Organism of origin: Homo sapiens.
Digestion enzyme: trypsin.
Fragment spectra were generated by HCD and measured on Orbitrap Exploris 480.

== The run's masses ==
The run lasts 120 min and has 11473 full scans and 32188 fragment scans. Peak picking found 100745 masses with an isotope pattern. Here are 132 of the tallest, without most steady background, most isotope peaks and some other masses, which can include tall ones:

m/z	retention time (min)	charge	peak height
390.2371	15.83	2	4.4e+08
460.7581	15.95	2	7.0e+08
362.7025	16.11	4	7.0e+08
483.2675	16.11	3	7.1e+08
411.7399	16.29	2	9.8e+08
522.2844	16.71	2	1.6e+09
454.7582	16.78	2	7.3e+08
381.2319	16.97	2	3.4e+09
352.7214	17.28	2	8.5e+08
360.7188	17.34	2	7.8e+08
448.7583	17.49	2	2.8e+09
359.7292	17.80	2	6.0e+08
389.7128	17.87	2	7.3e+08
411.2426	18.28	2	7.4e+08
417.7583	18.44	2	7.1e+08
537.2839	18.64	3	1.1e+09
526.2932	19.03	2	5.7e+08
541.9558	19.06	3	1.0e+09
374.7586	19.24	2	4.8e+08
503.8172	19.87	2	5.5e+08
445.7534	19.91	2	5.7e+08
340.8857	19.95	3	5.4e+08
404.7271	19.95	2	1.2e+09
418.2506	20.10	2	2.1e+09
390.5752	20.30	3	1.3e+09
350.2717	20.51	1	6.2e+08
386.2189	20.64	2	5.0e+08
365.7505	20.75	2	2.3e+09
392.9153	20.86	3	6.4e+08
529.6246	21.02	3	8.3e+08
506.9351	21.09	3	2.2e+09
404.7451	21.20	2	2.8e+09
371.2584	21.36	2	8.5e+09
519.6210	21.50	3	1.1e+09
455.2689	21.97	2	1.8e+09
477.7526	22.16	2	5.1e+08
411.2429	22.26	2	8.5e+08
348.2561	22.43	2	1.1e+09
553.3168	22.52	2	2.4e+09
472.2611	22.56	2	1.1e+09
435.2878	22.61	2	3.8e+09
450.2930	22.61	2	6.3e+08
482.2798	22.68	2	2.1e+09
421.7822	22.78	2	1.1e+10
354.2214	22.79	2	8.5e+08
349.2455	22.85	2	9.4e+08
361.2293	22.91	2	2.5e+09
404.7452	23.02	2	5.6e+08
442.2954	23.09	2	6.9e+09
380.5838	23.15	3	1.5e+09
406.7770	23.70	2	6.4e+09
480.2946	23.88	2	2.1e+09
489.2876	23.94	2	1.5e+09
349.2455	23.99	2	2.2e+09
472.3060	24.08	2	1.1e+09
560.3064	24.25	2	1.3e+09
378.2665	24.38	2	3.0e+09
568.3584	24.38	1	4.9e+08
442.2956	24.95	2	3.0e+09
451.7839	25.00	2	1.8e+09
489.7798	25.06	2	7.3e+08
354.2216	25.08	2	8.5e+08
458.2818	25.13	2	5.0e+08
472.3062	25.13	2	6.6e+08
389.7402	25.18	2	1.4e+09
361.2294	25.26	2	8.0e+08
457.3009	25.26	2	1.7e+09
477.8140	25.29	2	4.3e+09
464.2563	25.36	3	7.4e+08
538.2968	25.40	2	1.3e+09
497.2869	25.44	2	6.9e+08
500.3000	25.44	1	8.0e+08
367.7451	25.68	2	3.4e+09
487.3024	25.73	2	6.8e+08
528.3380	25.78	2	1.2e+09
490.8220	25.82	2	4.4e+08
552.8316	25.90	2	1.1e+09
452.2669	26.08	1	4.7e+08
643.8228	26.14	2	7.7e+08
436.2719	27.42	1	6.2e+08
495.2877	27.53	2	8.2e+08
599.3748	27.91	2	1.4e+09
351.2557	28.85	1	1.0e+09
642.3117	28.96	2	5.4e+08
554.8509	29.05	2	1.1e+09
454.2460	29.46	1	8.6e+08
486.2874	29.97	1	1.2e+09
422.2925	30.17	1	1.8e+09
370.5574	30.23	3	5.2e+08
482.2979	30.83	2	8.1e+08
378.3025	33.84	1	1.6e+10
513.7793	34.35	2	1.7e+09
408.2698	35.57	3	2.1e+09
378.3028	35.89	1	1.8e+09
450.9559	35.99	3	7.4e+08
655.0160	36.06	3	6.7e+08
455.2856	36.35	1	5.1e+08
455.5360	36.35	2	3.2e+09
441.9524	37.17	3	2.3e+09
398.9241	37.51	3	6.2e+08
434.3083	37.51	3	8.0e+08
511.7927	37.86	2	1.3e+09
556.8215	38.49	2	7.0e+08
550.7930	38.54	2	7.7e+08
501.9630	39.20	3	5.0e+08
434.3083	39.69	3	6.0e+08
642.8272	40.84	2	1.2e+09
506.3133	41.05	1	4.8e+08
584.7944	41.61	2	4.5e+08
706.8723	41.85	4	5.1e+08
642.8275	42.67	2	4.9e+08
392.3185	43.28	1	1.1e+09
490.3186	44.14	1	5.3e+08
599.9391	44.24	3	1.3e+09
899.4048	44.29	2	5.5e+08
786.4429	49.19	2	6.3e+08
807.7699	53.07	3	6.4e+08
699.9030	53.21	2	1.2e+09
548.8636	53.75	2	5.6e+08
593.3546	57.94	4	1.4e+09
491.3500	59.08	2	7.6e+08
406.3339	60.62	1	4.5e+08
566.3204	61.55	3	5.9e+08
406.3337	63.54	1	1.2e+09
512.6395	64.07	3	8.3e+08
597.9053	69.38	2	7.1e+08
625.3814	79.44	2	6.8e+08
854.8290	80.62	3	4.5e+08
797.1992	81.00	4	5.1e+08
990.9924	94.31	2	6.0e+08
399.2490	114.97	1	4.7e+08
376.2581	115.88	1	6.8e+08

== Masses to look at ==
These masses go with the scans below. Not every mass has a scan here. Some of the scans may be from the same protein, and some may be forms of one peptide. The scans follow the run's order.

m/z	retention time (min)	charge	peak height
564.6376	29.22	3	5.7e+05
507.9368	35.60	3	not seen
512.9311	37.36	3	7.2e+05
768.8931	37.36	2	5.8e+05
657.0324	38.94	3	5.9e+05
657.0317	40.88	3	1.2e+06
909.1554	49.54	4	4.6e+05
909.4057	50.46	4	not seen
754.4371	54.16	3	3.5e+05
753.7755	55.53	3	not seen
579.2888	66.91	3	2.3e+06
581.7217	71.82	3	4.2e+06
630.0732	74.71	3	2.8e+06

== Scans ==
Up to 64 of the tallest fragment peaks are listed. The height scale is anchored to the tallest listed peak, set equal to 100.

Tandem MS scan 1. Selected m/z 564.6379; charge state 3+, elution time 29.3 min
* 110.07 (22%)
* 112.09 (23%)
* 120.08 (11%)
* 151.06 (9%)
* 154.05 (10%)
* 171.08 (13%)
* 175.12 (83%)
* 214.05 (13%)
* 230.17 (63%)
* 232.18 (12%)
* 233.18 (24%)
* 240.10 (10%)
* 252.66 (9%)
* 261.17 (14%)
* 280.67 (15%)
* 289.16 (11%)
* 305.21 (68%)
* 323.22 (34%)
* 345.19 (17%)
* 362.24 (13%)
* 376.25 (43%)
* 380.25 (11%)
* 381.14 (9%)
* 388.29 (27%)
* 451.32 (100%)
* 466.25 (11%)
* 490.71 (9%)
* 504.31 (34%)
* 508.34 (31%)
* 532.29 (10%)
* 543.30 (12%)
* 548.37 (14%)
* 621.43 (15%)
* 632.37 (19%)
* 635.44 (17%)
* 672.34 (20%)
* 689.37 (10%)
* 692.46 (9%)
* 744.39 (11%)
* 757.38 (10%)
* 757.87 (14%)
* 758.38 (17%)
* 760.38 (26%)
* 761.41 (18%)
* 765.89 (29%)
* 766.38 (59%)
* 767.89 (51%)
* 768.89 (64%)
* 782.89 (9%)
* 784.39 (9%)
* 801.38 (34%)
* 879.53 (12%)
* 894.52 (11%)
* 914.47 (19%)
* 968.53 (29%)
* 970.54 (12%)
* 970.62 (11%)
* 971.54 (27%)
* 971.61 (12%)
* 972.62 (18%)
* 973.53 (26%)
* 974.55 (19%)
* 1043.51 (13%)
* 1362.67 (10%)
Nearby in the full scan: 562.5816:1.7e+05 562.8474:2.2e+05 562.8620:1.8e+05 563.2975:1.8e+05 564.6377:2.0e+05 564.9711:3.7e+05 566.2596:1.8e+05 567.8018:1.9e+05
Fragment assignments: [(175.12, "y1"), (280.67, "y4²⁺"), (689.37, "y5"), (345.19, "y5²⁺"), (466.25, "y7²⁺"), (376.25, "b1"), (504.31, "b2"), (632.37, "b3"), (761.41, "b4"), (543.30, "y4-NH3"), (672.34, "y5-NH3"), (801.38, "y6-NH3"), (914.47, "y7-NH3"), (1043.51, "y8-NH3"), (744.39, "b4-NH3"), (112.09, "immonium R-NH3"), (305.21, "whole tag")]
Candidate: [TMTpro]-AQQELEEQTRR [0.99]

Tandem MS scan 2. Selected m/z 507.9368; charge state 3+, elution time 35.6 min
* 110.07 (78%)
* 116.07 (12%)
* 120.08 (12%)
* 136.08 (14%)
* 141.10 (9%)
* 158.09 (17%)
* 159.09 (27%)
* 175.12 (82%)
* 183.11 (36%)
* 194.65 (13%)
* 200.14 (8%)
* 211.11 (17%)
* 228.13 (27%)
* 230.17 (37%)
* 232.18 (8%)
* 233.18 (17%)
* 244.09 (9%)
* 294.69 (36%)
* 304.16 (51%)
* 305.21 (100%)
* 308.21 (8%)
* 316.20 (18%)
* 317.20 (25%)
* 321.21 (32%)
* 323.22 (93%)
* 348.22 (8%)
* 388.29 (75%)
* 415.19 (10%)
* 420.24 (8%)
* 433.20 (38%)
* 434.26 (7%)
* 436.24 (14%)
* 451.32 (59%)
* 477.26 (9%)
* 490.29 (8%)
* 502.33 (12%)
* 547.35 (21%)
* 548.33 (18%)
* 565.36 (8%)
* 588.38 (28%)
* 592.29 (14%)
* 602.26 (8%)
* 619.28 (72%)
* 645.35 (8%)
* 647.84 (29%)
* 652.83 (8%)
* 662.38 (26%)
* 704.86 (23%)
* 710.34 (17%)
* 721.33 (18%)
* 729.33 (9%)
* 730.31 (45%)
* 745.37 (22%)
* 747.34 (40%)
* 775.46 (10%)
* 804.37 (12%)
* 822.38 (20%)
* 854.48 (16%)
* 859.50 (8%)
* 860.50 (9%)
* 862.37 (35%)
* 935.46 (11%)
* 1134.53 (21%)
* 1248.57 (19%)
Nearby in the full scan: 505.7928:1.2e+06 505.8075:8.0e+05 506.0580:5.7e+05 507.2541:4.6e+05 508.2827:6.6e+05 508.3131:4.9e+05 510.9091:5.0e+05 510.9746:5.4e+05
Fragment assignments: [(175.12, "y1"), (304.16, "y2"), (433.20, "y3"), (619.28, "y4"), (747.34, "y5"), (862.37, "y6"), (647.84, "y7²⁺"), (704.86, "y8²⁺"), (228.13, "b2"), (775.46, "b4"), (158.09, "y1-NH3"), (415.19, "y3-H2O"), (602.26, "y4-NH3"), (729.33, "y5-H2O"), (730.31, "y5-NH3"), (211.11, "b2-NH3"), (200.14, "a2"), (662.38, "int(NK[TMTpro]D)"), (159.09, "immonium W"), (305.21, "whole tag")]
Candidate: LNK[TMTpro]DQWEER [0.99]

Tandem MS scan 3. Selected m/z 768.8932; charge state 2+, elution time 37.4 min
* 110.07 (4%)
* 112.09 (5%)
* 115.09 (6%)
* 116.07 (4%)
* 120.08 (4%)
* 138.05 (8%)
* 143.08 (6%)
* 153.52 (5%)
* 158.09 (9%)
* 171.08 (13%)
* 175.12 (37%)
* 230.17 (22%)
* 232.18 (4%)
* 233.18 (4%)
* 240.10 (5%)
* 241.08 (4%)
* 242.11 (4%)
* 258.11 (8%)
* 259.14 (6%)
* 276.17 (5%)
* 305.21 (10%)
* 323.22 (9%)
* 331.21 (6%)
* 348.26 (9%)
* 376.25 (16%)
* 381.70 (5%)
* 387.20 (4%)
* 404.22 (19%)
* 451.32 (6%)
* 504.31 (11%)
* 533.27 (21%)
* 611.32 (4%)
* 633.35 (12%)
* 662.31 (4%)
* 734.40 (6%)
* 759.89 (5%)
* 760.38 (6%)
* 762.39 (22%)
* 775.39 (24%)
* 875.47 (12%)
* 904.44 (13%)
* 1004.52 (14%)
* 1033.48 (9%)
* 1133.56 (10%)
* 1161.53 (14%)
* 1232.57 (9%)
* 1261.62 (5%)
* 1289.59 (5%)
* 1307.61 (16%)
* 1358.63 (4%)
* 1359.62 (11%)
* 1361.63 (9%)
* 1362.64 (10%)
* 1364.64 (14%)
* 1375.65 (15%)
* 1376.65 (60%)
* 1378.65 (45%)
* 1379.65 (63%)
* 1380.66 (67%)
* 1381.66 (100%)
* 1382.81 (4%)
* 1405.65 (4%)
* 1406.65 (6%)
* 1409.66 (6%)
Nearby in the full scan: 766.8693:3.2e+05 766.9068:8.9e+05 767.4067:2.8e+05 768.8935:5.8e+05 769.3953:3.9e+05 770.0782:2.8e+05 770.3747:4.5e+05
Against scan 1, this peptide measures about 155.12 Da lighter. Shared peaks include that scan's b1, b2 and y1.
Fragment assignments: [(175.12, "y1"), (276.17, "y2"), (404.22, "y3"), (533.27, "y4"), (662.31, "y5"), (775.39, "y6"), (904.44, "y7"), (1033.48, "y8"), (1161.53, "y9"), (376.25, "b1"), (504.31, "b2"), (633.35, "b3"), (762.39, "b4"), (875.47, "b5"), (1004.52, "b6"), (1133.56, "b7"), (1261.62, "b8"), (158.09, "y1-NH3"), (259.14, "y2-NH3"), (387.20, "y3-NH3"), (348.26, "a1"), (734.40, "a4"), (759.89, "prec-H2O²⁺"), (760.38, "prec-NH3²⁺"), (112.09, "immonium R-NH3"), (305.21, "whole tag")]
Candidate: [TMTpro]-AQQ[Deamidated]ELEEQTR [0.99]

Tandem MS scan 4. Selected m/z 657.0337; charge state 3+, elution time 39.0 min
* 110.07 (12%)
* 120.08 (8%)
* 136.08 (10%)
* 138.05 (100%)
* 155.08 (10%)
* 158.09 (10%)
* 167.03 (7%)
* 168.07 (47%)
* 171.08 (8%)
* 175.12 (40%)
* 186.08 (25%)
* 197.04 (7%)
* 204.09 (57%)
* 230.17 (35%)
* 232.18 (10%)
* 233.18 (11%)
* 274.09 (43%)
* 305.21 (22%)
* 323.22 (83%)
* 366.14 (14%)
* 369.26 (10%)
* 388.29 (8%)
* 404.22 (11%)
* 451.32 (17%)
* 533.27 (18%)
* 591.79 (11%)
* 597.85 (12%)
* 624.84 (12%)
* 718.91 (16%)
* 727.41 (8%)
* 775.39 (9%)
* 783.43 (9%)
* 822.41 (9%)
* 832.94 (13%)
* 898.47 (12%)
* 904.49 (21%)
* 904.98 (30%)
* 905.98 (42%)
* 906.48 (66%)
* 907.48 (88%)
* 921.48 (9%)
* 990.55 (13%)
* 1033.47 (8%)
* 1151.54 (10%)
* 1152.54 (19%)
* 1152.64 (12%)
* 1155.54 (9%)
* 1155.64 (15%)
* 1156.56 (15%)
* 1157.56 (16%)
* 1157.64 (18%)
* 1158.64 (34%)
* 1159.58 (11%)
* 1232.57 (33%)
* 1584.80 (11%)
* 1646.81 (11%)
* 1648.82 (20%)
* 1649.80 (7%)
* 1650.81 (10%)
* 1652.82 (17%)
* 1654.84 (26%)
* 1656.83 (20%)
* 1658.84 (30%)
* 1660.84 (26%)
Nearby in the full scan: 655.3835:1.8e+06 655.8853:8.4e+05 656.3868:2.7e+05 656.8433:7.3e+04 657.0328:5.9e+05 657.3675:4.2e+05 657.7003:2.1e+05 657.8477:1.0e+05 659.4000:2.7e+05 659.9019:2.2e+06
Relative to scan 3, this peptide measures about 432.31 Da heavier. Shared peaks include that scan's y1, y3, y4, y6 and y8.
Fragment assignments: [(175.12, "y1"), (404.22, "y3"), (533.27, "y4"), (775.39, "y6"), (1033.47, "y8"), (1232.57, "y10"), (369.26, "b1²⁺"), (597.85, "b5²⁺"), (718.91, "b7²⁺"), (783.43, "b8²⁺"), (158.09, "y1-NH3"), (305.21, "whole tag")]
Candidate: [TMTpro]-K[TMTpro]AQQ[Deamidated]ELEEQTR [0.55]

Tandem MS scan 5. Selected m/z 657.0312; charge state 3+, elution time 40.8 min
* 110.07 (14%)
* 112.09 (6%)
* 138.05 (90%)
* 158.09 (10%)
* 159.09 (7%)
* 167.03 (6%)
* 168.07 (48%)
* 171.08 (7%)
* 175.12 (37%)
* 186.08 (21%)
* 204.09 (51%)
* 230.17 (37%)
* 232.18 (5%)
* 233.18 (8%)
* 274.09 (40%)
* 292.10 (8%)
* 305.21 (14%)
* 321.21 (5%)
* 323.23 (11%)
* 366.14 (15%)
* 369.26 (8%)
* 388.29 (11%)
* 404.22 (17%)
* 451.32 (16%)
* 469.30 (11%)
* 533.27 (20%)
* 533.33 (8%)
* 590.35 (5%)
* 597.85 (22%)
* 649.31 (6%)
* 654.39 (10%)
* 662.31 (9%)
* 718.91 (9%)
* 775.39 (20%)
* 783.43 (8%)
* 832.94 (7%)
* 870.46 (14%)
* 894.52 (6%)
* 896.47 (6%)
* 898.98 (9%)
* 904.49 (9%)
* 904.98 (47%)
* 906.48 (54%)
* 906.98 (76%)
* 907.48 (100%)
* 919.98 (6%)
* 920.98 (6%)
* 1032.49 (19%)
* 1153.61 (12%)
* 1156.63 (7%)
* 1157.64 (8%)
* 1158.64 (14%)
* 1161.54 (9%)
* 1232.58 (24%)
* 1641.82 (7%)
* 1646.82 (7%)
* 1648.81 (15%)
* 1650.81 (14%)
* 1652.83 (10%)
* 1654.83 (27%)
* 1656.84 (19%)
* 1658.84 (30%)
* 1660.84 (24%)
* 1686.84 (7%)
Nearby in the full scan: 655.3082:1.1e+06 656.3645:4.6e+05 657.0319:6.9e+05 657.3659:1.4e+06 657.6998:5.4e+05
Against scan 3, the neutral mass is about 432.30 Da heavier. Recurring here: scan 3's y1, y3, y4, y5, y6 and y9.
Fragment assignments: [(175.12, "y1"), (404.22, "y3"), (533.27, "y4"), (662.31, "y5"), (775.39, "y6"), (1032.49, "y8"), (1161.54, "y9"), (1232.58, "y10"), (369.26, "b1²⁺"), (469.30, "b3²⁺"), (533.33, "b4²⁺"), (597.85, "b5²⁺"), (654.39, "b6²⁺"), (718.91, "b7²⁺"), (783.43, "b8²⁺"), (158.09, "y1-NH3"), (112.09, "immonium R-NH3"), (305.21, "whole tag")]
Candidate: [TMTpro]-K[TMTpro]AQ[Deamidated]QELEEQTR [0.99]

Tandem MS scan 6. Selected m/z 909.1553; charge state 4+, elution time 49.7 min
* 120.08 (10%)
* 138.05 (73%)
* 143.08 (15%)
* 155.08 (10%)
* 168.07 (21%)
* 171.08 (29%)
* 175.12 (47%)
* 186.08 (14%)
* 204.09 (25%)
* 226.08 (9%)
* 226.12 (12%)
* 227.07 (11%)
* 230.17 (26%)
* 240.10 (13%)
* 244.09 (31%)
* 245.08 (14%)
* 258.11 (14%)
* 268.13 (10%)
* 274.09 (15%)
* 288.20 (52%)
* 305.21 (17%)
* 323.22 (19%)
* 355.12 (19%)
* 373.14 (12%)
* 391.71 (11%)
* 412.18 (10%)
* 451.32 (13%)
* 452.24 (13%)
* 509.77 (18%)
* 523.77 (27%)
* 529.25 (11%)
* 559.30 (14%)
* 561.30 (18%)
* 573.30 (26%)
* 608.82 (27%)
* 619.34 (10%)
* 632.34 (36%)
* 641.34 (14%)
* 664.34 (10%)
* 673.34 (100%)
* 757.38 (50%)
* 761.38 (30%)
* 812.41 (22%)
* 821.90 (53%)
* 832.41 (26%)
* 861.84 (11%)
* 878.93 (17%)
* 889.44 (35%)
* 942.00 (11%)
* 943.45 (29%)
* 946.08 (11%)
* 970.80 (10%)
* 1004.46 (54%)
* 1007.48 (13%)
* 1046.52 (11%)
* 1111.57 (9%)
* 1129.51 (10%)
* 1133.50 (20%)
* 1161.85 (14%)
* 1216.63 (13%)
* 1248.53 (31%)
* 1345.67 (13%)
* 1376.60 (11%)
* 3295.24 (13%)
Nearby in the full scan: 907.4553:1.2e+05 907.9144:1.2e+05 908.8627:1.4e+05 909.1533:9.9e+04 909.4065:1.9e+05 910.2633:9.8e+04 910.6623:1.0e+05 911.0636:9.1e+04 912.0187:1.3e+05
Fragment assignments: [(175.12, "y1"), (288.20, "y2"), (561.30, "y5"), (632.34, "y6"), (761.38, "y7"), (832.41, "y8"), (889.44, "y9"), (1004.46, "y10"), (1133.50, "y11"), (1248.53, "y12"), (1376.60, "y13"), (812.41, "b5"), (1046.52, "b7"), (523.77, "b7²⁺"), (573.30, "b8²⁺"), (1216.63, "b9"), (608.82, "b9²⁺"), (1345.67, "b10"), (673.34, "b10²⁺"), (757.38, "b12²⁺"), (821.90, "b13²⁺"), (878.93, "b14²⁺"), (943.45, "b15²⁺"), (1007.48, "b16²⁺"), (1129.51, "b18²⁺"), (664.34, "b10-H2O²⁺"), (226.08, "int(EN-H2O)"), (227.07, "int(DE-H2O)"), (240.10, "int(EQ-H2O)"), (244.09, "int(EN)"), (245.08, "int(DE)"), (258.11, "int(EQ)"), (355.12, "int(ENE-H2O)"), (373.14, "int(ENE)"), (412.18, "int(PAEN)"), (305.21, "whole tag")]
Candidate: [TMTpro]-TAM[Oxidation]STPHVAEPAENEQDEQDEN[Deamidated]GAEASADLR [0.99]

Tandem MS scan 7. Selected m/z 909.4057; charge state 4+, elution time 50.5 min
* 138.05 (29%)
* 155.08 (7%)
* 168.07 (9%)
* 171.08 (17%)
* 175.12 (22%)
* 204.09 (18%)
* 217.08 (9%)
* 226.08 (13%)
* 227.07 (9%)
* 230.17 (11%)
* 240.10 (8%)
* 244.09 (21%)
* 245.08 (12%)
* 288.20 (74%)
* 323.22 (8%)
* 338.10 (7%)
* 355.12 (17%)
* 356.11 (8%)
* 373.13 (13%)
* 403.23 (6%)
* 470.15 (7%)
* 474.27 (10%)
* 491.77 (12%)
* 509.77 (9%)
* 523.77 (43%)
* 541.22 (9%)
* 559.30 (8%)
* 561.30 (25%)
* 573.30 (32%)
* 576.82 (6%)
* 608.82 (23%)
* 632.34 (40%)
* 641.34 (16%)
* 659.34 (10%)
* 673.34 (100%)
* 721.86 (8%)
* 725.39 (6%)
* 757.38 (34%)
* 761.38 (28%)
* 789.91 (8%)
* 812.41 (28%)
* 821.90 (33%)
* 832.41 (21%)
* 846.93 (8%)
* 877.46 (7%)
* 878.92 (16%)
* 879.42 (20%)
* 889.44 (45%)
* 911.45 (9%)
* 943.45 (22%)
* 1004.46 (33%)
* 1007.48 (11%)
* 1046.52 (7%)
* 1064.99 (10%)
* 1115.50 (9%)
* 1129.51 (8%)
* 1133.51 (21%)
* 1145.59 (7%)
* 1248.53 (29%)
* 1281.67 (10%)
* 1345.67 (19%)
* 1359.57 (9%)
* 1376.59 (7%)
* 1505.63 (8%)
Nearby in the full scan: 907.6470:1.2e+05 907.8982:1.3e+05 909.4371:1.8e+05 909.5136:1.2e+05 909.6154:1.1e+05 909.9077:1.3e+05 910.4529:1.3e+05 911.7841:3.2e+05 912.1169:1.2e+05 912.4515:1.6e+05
Fragment assignments: [(175.12, "y1"), (288.20, "y2"), (403.23, "y3"), (474.27, "y4"), (561.30, "y5"), (632.34, "y6"), (761.38, "y7"), (832.41, "y8"), (889.44, "y9"), (1004.46, "y10"), (1133.51, "y11"), (1248.53, "y12"), (1376.59, "y13"), (1505.63, "y14"), (812.41, "b5"), (1046.52, "b7"), (523.77, "b7²⁺"), (1145.59, "b8"), (573.30, "b8²⁺"), (608.82, "b9²⁺"), (1345.67, "b10"), (673.34, "b10²⁺"), (721.86, "b11²⁺"), (757.38, "b12²⁺"), (821.90, "b13²⁺"), (878.92, "b14²⁺"), (943.45, "b15²⁺"), (1007.48, "b16²⁺"), (1064.99, "b17²⁺"), (1129.51, "b18²⁺"), (1115.50, "y11-H2O"), (1359.57, "y13-NH3"), (1281.67, "b10-CH4SO"), (217.08, "int(DE-CO)"), (226.08, "int(EN-H2O)"), (227.07, "int(DE-H2O)"), (244.09, "int(EN)"), (245.08, "int(DE)"), (355.12, "int(ENE-H2O)"), (373.13, "int(ENE)"), (541.22, "int(PAENE)"), (879.42, "b14²⁺ M+1")]
Candidate: [TMTpro]-TAM[Oxidation]STPHVAEPAENEQDEQDEN[Deamidated]GAEASADLR at M+1 [0.90]

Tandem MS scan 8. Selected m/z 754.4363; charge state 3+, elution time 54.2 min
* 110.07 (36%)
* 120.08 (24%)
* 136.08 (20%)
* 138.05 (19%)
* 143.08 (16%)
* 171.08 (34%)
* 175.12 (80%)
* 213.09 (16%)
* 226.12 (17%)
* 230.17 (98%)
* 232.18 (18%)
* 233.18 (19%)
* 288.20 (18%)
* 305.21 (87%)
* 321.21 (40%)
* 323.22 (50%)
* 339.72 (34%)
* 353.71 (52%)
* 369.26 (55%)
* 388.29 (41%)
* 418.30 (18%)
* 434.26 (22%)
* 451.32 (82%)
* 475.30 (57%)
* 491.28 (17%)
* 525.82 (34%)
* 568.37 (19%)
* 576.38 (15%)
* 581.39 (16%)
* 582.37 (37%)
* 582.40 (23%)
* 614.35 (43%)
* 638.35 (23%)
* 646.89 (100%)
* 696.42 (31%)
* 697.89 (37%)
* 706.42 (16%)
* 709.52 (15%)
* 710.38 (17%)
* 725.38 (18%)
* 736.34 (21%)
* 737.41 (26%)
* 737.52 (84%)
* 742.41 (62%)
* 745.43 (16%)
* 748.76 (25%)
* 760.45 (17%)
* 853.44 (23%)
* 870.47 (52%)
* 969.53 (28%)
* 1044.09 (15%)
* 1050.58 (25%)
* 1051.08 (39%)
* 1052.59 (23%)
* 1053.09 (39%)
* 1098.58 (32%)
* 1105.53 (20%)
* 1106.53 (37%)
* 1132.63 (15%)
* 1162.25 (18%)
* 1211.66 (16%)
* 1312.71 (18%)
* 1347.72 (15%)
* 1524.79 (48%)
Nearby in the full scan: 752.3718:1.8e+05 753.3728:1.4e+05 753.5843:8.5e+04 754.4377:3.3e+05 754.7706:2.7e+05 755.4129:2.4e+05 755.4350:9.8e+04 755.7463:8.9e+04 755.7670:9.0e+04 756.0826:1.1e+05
Fragment assignments: [(451.32, "y1"), (614.35, "y2"), (742.41, "y3"), (870.47, "y4"), (969.53, "y5"), (1098.58, "y6"), (1211.66, "y7"), (1312.71, "y8"), (1524.79, "y10"), (737.52, "b1"), (369.26, "b1²⁺"), (475.30, "b3²⁺"), (525.82, "b4²⁺"), (582.37, "b5²⁺"), (646.89, "b6²⁺"), (696.42, "b7²⁺"), (760.45, "b8²⁺"), (725.38, "y3-NH3"), (853.44, "y4-NH3"), (709.52, "a1"), (748.76, "prec-NH3³⁺"), (213.09, "int(PD)"), (305.21, "whole tag")]
Candidate: [TMTpro]-K[TMTpro]PDTIEVQQM[Dioxidation]K[TMTpro] [0.90]

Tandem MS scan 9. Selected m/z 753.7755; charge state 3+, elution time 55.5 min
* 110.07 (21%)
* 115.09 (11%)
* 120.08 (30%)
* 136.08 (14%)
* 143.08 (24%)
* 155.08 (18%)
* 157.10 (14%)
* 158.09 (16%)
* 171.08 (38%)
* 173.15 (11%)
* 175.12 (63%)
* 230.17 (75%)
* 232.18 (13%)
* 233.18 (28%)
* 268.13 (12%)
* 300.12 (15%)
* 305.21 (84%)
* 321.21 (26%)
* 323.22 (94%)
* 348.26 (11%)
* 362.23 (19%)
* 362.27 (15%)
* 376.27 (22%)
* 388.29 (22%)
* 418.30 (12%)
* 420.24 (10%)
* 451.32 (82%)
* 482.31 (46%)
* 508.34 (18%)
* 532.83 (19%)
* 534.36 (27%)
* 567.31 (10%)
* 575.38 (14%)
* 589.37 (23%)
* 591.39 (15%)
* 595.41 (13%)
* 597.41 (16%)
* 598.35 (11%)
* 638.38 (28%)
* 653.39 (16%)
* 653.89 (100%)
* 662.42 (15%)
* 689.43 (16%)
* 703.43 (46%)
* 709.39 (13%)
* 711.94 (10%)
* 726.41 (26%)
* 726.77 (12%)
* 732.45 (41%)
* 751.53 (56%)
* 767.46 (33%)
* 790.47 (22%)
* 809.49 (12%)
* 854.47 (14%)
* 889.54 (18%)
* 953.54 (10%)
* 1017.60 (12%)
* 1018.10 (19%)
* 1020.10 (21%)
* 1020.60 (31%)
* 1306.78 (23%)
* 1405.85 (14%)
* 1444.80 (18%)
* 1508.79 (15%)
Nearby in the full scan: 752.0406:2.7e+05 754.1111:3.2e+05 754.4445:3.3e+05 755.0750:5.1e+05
Fragment assignments: nothing assigned
Candidate: unknown

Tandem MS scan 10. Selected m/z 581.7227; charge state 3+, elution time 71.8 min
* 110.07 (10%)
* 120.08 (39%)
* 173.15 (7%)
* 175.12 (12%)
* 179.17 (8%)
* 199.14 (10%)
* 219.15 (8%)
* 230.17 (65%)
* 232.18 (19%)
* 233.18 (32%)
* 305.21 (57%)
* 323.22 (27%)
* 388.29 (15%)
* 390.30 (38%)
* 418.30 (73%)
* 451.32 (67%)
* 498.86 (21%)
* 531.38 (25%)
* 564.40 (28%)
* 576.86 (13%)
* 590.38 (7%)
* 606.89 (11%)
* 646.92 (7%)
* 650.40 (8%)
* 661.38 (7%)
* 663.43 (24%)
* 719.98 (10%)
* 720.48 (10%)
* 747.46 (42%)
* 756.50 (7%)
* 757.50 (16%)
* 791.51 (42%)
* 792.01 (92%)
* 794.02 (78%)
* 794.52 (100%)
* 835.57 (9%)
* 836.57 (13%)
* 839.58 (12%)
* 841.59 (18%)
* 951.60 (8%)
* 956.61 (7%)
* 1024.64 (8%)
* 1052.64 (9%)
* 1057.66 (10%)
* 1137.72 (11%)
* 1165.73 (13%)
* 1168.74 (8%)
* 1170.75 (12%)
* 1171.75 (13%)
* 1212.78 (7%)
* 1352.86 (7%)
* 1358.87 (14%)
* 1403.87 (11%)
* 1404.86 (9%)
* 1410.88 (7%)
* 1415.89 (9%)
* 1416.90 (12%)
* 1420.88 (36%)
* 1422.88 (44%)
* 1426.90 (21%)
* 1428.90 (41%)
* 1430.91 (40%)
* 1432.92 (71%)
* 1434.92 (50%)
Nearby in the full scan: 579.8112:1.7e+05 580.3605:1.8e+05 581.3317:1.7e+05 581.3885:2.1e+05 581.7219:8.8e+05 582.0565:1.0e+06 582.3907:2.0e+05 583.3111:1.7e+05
Fragment assignments: [(451.32, "y1"), (564.40, "y2"), (498.86, "y3²⁺"), (1212.78, "y5"), (606.89, "y5²⁺"), (663.43, "y6²⁺"), (418.30, "b1"), (531.38, "b2"), (747.46, "b4"), (590.38, "b5²⁺"), (646.92, "b6²⁺"), (390.30, "a1"), (305.21, "whole tag")]
Candidate: [TMTpro]-ILTDK[TMTpro]LK[TMTpro] [0.90] or [TMTpro]-ILSEK[TMTpro]LK[TMTpro] [0.05]
The fragments do not clearly separate these candidates.

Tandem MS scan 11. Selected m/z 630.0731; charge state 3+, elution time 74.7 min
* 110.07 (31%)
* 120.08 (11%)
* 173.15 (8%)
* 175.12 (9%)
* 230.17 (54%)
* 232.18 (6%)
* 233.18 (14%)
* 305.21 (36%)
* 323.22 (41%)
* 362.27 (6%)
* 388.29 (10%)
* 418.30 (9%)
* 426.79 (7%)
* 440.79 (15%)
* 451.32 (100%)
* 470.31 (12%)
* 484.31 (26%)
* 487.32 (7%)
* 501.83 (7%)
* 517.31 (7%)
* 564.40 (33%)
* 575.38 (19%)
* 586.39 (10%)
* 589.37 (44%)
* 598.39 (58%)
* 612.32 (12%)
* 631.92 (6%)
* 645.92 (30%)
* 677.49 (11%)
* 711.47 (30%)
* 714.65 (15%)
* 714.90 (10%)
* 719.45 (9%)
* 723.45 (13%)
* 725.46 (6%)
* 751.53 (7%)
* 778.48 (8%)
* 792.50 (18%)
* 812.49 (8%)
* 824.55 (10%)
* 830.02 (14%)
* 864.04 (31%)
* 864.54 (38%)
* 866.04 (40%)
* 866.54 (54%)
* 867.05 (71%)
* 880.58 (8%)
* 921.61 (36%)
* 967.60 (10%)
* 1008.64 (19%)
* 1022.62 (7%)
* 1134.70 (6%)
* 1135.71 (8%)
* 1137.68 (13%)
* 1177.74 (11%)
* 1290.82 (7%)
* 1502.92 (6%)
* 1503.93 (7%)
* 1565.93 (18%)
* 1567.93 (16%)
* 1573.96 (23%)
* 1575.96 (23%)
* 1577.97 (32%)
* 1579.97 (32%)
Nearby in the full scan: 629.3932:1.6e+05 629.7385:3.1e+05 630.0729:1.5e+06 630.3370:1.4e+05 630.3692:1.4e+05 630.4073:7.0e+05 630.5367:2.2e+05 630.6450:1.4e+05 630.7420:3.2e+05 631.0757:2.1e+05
Fragment assignments: [(451.32, "y1"), (598.39, "y2"), (711.47, "y3"), (824.55, "y4"), (921.61, "y5"), (1008.64, "y6"), (880.58, "b2"), (440.79, "b2²⁺"), (967.60, "b3"), (484.31, "b3²⁺"), (1177.74, "b5"), (589.37, "b5²⁺"), (1290.82, "b6"), (645.92, "b6²⁺"), (719.45, "b7²⁺"), (120.08, "immonium F"), (305.21, "whole tag")]
Candidate: [TMTpro]-K[TMTpro]E[Methyl]SPLLFK[TMTpro] [0.90]

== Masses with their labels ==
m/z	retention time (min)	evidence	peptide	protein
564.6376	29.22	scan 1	[TMTpro]-AQQELEEQTRR	MSN
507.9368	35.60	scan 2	LNK[TMTpro]DQWEER	MSN
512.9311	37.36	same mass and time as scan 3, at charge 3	[TMTpro]-AQQ[Deamidated]ELEEQTR	MSN
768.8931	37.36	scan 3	[TMTpro]-AQQ[Deamidated]ELEEQTR	MSN
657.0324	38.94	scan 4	[TMTpro]-K[TMTpro]AQQ[Deamidated]ELEEQTR (uncertain)	MSN, if the peptide is right
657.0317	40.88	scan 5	[TMTpro]-K[TMTpro]AQ[Deamidated]QELEEQTR	MSN
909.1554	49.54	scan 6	[TMTpro]-TAM[Oxidation]STPHVAEPAENEQDEQDEN[Deamidated]GAEASADLR	MSN
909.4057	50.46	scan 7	[TMTpro]-TAM[Oxidation]STPHVAEPAENEQDEQDEN[Deamidated]GAEASADLR at M+1	MSN
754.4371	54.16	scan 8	[TMTpro]-K[TMTpro]PDTIEVQQM[Dioxidation]K[TMTpro]	MSN (or a close relative)
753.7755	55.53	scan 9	unknown	-
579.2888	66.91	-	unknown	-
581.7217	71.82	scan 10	[TMTpro]-ILTDK[TMTpro]LK[TMTpro]	TPM3
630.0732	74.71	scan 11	[TMTpro]-K[TMTpro]E[Methyl]SPLLFK[TMTpro]	MSN

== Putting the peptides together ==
- Scans 1, 2, 3, 5, 6, 7, 8 and 11: 7 peptides of Moesin (MSN, P26038). These scans cover residues 72-79, 163-171, 296-306, 360-371 and 465-495 of its 577 residues. 1 of the peptides could also come from a close relative. Scan 4 may belong here too.